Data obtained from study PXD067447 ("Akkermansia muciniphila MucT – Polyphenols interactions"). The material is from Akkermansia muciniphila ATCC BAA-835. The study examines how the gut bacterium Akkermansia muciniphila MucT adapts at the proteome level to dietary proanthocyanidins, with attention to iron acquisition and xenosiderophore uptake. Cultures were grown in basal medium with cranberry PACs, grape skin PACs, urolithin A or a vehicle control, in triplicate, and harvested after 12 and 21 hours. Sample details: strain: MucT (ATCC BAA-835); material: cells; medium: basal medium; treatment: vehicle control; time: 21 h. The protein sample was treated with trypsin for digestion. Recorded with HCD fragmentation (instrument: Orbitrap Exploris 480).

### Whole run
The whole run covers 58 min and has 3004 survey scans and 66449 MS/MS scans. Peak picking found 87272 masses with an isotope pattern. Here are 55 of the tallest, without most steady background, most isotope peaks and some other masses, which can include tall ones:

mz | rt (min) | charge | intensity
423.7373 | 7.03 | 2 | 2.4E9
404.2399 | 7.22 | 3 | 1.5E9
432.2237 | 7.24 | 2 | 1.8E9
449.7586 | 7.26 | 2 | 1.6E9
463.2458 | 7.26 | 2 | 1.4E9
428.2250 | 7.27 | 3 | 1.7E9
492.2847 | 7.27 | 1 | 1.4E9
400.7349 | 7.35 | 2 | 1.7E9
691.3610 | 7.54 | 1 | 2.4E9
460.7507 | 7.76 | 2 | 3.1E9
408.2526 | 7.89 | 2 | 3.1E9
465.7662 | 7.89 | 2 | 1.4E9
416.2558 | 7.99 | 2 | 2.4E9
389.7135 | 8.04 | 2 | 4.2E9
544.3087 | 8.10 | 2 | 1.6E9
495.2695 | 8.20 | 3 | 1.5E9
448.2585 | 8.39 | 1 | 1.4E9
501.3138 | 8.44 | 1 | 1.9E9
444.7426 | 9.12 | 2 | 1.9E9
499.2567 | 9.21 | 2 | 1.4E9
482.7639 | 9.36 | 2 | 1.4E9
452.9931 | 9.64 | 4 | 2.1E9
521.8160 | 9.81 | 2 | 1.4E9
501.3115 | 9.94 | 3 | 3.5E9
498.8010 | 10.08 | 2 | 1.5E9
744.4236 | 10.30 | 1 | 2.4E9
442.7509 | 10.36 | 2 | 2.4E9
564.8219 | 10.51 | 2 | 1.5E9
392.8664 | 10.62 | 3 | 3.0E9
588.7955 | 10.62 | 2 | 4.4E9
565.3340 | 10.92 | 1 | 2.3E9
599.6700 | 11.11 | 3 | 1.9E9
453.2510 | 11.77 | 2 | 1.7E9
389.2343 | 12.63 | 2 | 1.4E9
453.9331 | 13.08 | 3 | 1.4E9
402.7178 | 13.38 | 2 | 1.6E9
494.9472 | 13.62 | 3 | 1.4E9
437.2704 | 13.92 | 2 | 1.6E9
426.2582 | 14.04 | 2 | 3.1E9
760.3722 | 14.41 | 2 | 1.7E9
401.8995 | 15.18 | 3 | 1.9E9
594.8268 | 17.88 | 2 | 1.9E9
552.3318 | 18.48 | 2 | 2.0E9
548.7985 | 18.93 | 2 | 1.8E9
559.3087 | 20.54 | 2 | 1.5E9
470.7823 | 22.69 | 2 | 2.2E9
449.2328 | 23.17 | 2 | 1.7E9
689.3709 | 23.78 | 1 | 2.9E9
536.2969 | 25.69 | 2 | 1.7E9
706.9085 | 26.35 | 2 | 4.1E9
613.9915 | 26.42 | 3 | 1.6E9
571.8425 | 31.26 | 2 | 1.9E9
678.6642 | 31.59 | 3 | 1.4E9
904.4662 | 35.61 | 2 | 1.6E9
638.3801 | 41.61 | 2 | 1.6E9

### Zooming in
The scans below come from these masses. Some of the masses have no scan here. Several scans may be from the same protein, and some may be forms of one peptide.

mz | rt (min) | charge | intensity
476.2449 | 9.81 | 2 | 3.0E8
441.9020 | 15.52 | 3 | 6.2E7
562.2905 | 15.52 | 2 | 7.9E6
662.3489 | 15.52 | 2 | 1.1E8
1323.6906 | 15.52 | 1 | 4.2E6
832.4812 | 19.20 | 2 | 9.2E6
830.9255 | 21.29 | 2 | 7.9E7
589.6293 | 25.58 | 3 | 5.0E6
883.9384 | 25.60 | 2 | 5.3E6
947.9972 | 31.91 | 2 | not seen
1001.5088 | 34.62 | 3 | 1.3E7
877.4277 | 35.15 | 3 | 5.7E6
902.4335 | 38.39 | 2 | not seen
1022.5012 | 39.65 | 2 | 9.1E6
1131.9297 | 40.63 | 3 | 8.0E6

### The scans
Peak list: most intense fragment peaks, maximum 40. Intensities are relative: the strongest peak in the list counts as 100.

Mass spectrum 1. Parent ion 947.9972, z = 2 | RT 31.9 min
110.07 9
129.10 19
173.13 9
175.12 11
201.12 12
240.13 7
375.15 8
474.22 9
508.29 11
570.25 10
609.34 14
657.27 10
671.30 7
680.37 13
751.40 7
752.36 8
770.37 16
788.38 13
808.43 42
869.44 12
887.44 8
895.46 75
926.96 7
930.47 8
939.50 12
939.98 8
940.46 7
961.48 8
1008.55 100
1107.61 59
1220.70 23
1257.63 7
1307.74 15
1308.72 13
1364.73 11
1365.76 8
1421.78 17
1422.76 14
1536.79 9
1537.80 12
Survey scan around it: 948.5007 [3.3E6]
Peak assignments: {"a2": 173.13, "y1": 175.12, "b2": 201.12, "b3-H2O": 240.13, "TGTD internal": 375.15, "b5": 474.22, "y4": 508.29, "b7-H2O": 570.25, "y5": 609.34, "y6": 680.37, "y7": 751.40, "b9-H2O": 770.37, "b9": 788.38, "y8": 808.43, "b10-H2O": 869.44, "b10": 887.44, "y9": 895.46, "y10": 1008.55, "y11": 1107.61, "y12": 1220.70, "y13": 1307.74, "y15": 1421.78, "y16": 1536.79}
Assignment: VTGTDGGSLVLSGAATGLYR - near certain, 99%
From: a variant or close relative of Outer membrane autotransporter barrel domain protein (Amuc_1283, B2URM3)

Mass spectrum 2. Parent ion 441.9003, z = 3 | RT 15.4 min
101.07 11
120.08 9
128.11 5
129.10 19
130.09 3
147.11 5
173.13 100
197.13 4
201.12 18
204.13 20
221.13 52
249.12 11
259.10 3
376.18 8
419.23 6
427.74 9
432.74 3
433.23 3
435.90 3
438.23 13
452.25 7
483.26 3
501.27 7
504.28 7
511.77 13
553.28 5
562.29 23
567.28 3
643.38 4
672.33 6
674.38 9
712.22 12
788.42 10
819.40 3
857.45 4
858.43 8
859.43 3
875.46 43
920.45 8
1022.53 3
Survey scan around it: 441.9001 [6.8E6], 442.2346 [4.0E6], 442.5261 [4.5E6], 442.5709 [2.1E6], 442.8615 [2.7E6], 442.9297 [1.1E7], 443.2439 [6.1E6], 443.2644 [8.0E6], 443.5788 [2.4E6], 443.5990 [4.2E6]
Peak assignments: {"F immonium": 120.08, "y1-H2O": 129.10, "y1-NH3": 130.09, "y1": 147.11, "a2": 173.13, "b2": 201.12, "y2": 204.13, "TF-CO internal": 221.13, "TF internal": 249.12, "SNG internal": 259.10, "y4": 376.18, "precursor-H2O 3+": 435.90, "y9 2+": 438.23, "y5": 504.28, "y10 2+": 511.77, "y11-H2O 2+": 553.28, "y11 2+": 562.29, "y7": 674.38, "y8": 788.42, "y9-H2O": 857.45, "y9-NH3": 858.43, "y9": 875.46, "y10": 1022.53}
Assignment: TVTFSNGLKGDGK - near certain, 99%
From: Outer membrane autotransporter barrel domain protein (Amuc_1283, B2URM3)

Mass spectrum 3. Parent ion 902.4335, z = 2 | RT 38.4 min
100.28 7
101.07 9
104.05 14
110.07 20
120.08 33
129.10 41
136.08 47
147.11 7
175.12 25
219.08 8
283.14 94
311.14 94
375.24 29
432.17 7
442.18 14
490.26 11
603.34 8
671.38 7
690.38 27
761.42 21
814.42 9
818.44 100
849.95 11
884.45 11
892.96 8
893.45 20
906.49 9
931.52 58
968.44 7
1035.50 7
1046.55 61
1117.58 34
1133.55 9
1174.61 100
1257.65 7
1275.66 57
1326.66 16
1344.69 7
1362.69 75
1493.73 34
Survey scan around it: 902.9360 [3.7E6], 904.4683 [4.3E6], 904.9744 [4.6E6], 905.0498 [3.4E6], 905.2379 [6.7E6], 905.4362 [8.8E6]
Peak assignments: {"M immonium": 104.05, "F immonium": 120.08, "Y immonium": 136.08, "y1": 175.12, "MS internal": 219.08, "a2": 283.14, "b2": 311.14, "y3": 375.24, "b3": 442.18, "y4": 490.26, "y5": 603.34, "y6": 690.38, "y7": 761.42, "y8": 818.44, "y9": 931.52, "y10": 1046.55, "y11": 1117.58, "y12": 1174.61, "y13-H2O": 1257.65, "y13": 1275.66, "y14": 1362.69, "y15": 1493.73}
Assignment: YFMSTGADLGASLDSLR - near certain, 99%
From: Outer membrane autotransporter barrel domain protein (Amuc_1283, B2URM3)

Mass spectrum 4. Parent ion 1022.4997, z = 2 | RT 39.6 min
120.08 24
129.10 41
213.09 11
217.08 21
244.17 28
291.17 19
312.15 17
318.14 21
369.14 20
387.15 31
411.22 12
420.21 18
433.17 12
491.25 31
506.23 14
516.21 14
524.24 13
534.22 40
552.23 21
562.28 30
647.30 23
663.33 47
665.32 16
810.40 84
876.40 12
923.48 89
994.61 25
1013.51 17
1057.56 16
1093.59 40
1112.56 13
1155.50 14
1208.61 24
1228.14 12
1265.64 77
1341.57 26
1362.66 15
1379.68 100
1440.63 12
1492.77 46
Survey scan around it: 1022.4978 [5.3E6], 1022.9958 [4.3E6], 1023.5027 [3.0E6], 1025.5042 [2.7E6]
Peak assignments: {"F immonium": 120.08, "y1-H2O": 129.10, "b2": 217.08, "y3": 291.17, "b4-H2O": 387.15, "y4": 420.21, "y5": 491.25, "a5": 524.24, "b5-H2O": 534.22, "b5": 552.23, "y6": 562.28, "b6-H2O": 647.30, "y7": 663.33, "b6": 665.32, "y8": 810.40, "y9": 923.48, "y11": 1093.59, "y12": 1208.61, "y13": 1265.64, "y14-NH3": 1362.66, "y14": 1379.68, "y15": 1492.77}
Assignment: TDTSFLNGDAVIFTAAEGSK - near certain, 99%
From: Outer membrane autotransporter barrel domain protein (Amuc_1283, B2URM3)

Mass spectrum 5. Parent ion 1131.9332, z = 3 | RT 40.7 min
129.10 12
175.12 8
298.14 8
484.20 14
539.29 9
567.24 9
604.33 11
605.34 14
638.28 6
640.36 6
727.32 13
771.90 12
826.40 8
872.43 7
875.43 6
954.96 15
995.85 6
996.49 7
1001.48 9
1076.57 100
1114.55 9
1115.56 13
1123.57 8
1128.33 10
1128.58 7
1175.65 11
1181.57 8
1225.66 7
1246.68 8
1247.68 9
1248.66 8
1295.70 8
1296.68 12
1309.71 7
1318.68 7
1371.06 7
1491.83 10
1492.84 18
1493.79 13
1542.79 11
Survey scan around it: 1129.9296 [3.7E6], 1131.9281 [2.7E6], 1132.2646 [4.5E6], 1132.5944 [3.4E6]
Peak assignments: {"a2": 129.10, "y1": 175.12, "PAE internal": 298.14, "PAEGE internal": 484.20, "b7": 640.36, "y10": 1076.57, "y11": 1175.65, "y12": 1246.68, "y12 iso1": 1247.68, "b14": 1295.70, "b16": 1491.83, "b16 iso1": 1492.84}
Assignment: VGDGVLVLNGTAQAPVPAEGETAAVPGFTGTVELR isolated at M+1 - long shot, 35%; or VGDGVLVLN[Deamidated]GTAQAPVPAEGETAAVPGFTGTVELR - long shot, 25%
Deamidation and a 13C precursor both add about 1 Da.
From: Outer membrane autotransporter barrel domain protein (Amuc_1283, B2URM3), if the peptide is right

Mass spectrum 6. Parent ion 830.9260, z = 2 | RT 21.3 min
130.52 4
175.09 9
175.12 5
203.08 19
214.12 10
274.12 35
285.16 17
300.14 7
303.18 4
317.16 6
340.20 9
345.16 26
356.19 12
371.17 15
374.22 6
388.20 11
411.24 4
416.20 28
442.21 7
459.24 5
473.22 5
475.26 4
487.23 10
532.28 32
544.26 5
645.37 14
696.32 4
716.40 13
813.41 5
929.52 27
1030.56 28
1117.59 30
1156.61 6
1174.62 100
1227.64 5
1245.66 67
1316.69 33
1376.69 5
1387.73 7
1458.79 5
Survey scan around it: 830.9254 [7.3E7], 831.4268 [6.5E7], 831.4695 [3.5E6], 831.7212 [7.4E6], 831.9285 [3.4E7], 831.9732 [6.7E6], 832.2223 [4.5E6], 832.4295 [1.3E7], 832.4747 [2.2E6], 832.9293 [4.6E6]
Peak assignments: {"a2": 175.09, "y1": 175.12, "b2": 203.08, "VN internal": 214.12, "b3": 274.12, "VNA internal": 285.16, "y2": 303.18, "a4": 317.16, "b4": 345.16, "NALG internal": 356.19, "y3": 374.22, "a5": 388.20, "b5": 416.20, "a6": 459.24, "y4": 475.26, "b6": 487.23, "y5": 532.28, "b7": 544.26, "y6": 645.37, "y7": 716.40, "y9": 929.52, "y10": 1030.56, "y11": 1117.59, "y12-H2O": 1156.61, "y12": 1174.62, "y13-H2O": 1227.64, "y13": 1245.66, "y14": 1316.69, "y15": 1387.73}
Assignment: AMAAAAGSTVNALGTAQR - near certain, 99%
From: a variant or close relative of Outer membrane autotransporter barrel domain protein (Amuc_1283, B2URM3)

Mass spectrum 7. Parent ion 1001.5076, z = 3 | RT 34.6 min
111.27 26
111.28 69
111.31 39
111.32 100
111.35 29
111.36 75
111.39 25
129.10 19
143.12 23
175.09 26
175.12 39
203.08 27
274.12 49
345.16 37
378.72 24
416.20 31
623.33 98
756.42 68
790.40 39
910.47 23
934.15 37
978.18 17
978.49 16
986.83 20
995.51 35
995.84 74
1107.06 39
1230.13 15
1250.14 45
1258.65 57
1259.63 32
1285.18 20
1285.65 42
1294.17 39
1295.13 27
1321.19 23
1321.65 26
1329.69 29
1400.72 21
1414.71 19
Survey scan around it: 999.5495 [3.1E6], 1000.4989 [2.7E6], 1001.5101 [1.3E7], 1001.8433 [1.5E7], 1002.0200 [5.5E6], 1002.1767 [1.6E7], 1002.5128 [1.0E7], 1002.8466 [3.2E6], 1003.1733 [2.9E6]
Compared with scan 6, this peptide measures about 1341.66 Da heavier. The peaks in common include scan 6's b2, b3, b4, b5 and y1.
Peak assignments: {"a2": 175.09, "y1": 175.12, "b2": 203.08, "b3": 274.12, "b4": 345.16, "b5": 416.20, "y10 2+": 623.33, "y6": 790.40, "y26 3+": 910.47, "y27 3+": 934.15, "precursor-H2O 3+": 995.51, "precursor-NH3 3+": 995.84, "b23 2+": 1107.06, "y22 2+": 1230.13, "y23-NH3 2+": 1250.14, "y23 2+": 1258.65, "y24-NH3 2+": 1285.65, "y24 2+": 1294.17, "y25-NH3 2+": 1321.19, "y25 2+": 1329.69, "y27 2+": 1400.72, "b28 2+": 1414.71}
Assignment: AMAAAAGSTVNALGTAQRDALRDQMGWIR - very likely, 90%
From: a variant or close relative of Outer membrane autotransporter barrel domain protein (Amuc_1283, B2URM3)

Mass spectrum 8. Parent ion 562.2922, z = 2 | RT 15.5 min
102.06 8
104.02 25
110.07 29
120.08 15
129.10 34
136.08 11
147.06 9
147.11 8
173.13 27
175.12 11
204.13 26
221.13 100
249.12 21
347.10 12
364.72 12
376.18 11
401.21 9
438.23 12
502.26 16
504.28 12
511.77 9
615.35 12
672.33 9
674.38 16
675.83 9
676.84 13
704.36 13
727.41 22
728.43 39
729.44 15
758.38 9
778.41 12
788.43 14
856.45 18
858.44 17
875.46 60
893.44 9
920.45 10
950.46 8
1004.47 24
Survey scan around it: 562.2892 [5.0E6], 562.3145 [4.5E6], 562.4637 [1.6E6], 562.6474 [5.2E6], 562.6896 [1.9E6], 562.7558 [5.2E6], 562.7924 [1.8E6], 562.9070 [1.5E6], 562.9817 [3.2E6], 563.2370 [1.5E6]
Against scan 2, the neutral mass is about 200.11 Da lighter. The two peak together, so the shorter may have broken off the longer in the ion source. Shared peaks include that scan's y2, y4, y5, y7, y8, y9, y9 2+ and y10 2+.
Peak assignments: {"F immonium": 120.08, "y1-H2O": 129.10, "y1": 147.11, "y2": 204.13, "a2": 221.13, "b2": 249.12, "y4": 376.18, "y9 2+": 438.23, "y5": 504.28, "y10 2+": 511.77, "y7": 674.38, "y8": 788.43, "y9-NH3": 858.44, "y9": 875.46, "b9": 920.45}
Assignment: TFSNGLKGDGK - near certain, 99%
From: Outer membrane autotransporter barrel domain protein (Amuc_1283, B2URM3)

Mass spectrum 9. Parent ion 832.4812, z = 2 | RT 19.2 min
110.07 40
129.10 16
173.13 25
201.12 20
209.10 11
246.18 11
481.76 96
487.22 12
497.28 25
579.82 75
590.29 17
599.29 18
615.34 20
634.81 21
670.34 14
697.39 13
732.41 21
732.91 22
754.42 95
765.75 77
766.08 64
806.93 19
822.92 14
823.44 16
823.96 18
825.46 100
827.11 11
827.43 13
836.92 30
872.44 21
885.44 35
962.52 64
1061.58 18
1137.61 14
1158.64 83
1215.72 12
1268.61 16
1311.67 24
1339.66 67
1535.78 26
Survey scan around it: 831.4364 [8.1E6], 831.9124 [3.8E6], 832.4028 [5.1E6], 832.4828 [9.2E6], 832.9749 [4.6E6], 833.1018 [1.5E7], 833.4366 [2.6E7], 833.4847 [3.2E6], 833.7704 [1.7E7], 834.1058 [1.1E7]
Against scan 2, the neutral mass is about 340.27 Da heavier. Recurring here: scan 2's b2. Moved by the same mass, divided by the ion's charge: scan 2's y9 to 1215.72 (y12 here), y11 2+ to 732.41 (y14 2+ here).
Peak assignments: {"y1-H2O": 129.10, "a2": 173.13, "b2": 201.12, "y2": 246.18, "y14 2+": 732.41, "y14 2+ iso1": 732.91, "precursor-NH3 2+": 823.96, "y12": 1215.72}
Assignment: TVTFSNGLKGDGKLVK - toss-up, 60%
From: Outer membrane autotransporter barrel domain protein (Amuc_1283, B2URM3), if the peptide is right

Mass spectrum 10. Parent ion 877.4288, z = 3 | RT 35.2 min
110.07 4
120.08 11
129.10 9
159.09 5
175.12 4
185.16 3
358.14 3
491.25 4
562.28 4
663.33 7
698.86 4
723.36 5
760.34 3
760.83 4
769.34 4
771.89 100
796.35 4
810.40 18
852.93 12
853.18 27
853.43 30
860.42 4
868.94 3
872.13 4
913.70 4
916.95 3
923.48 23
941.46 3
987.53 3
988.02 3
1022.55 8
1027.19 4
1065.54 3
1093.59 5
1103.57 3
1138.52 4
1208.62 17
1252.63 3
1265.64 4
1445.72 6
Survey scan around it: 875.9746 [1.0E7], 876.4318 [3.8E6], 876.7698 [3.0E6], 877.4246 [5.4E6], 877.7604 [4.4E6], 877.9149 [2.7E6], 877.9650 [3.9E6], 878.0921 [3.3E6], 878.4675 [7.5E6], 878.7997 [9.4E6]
Relative to scan 4, the neutral mass is about 586.28 Da heavier. Recurring here: that scan's y5, y6, y7, y8, y9, y11, y12 and y13.
Peak assignments: {"F immonium": 120.08, "y1-H2O": 129.10, "b4": 358.14, "y5": 491.25, "y6": 562.28, "y7": 663.33, "b15-H2O 2+": 760.34, "b15-NH3 2+": 760.83, "b15 2+": 769.34, "b16-NH3 2+": 796.35, "y8": 810.40, "y9": 923.48, "y10": 1022.55, "y11": 1093.59, "y12": 1208.62, "y13": 1265.64}
Assignment: QGDGTKTDTSFLNGDAVIFTAAEGSK - very likely, 90%
From: Outer membrane autotransporter barrel domain protein (Amuc_1283, B2URM3)

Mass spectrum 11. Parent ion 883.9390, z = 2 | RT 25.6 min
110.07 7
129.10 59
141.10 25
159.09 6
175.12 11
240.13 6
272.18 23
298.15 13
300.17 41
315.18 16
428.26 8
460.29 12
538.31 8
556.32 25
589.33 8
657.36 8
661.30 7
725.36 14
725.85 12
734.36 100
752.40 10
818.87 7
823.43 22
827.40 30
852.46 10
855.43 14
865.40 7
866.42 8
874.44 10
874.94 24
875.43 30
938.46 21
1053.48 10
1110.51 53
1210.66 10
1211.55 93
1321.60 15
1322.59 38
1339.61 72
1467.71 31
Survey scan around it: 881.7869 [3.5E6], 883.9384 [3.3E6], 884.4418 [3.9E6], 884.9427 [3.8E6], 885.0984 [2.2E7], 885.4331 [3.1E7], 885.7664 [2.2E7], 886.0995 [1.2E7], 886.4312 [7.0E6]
Peak assignments: {"W immonium": 159.09, "y1": 175.12, "a2": 272.18, "b2": 300.17, "WK internal": 315.18, "b3": 428.26, "y4": 460.29, "b4-H2O": 538.31, "b4": 556.32, "y5": 589.33, "b5": 657.36, "y12-H2O 2+": 661.30, "y13-H2O 2+": 725.36, "y13-NH3 2+": 725.85, "y13 2+": 734.36, "y6": 752.40, "y14-NH3 2+": 818.87, "y7": 823.43, "y14 2+": 827.40, "precursor-H2O 2+": 874.94, "precursor-NH3 2+": 875.43, "y8": 938.46, "y9": 1053.48, "y10": 1110.51, "y11": 1211.55, "y12-H2O": 1321.60, "y12-NH3": 1322.59, "y12": 1339.61, "y13": 1467.71}
Assignment: IWKQTGDDAYEALTR - near certain, 99%
From: Outer membrane autotransporter barrel domain protein (Amuc_1283, B2URM3)

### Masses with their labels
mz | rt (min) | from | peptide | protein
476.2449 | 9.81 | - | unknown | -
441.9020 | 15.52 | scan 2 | TVTFSNGLKGDGK | Outer membrane autotransporter barrel domain protein (B2URM3)
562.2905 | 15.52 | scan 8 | TFSNGLKGDGK | Outer membrane autotransporter barrel domain protein (B2URM3)
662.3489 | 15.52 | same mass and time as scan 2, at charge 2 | TVTFSNGLKGDGK | Outer membrane autotransporter barrel domain protein (B2URM3)
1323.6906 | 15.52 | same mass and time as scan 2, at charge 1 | TVTFSNGLKGDGK | Outer membrane autotransporter barrel domain protein (B2URM3)
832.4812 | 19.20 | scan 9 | TVTFSNGLKGDGKLVK (uncertain) | Outer membrane autotransporter barrel domain protein (B2URM3), if the peptide is right
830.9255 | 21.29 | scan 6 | AMAAAAGSTVNALGTAQR | a variant or close relative of Outer membrane autotransporter barrel domain protein (B2URM3)
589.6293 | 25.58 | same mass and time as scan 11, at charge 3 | IWKQTGDDAYEALTR | Outer membrane autotransporter barrel domain protein (B2URM3)
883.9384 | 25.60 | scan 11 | IWKQTGDDAYEALTR | Outer membrane autotransporter barrel domain protein (B2URM3)
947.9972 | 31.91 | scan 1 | VTGTDGGSLVLSGAATGLYR | a variant or close relative of Outer membrane autotransporter barrel domain protein (B2URM3)
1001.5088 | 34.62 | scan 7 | AMAAAAGSTVNALGTAQRDALRDQMGWIR | a variant or close relative of Outer membrane autotransporter barrel domain protein (B2URM3)
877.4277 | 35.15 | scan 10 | QGDGTKTDTSFLNGDAVIFTAAEGSK | Outer membrane autotransporter barrel domain protein (B2URM3)
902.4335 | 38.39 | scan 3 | YFMSTGADLGASLDSLR | Outer membrane autotransporter barrel domain protein (B2URM3)
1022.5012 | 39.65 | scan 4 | TDTSFLNGDAVIFTAAEGSK | Outer membrane autotransporter barrel domain protein (B2URM3)
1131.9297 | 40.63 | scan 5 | VGDGVLVLNGTAQAPVPAEGETAAVPGFTGTVELR isolated at M+1 (only a guess) | Outer membrane autotransporter barrel domain protein (B2URM3), if the peptide is right

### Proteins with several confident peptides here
- Scans 1, 2, 3, 4, 6, 7, 8, 10 and 11: 9 peptides of Outer membrane autotransporter barrel domain protein (Amuc_1283, B2URM3) or of its close relatives. Scans 5 and 9 may belong here too.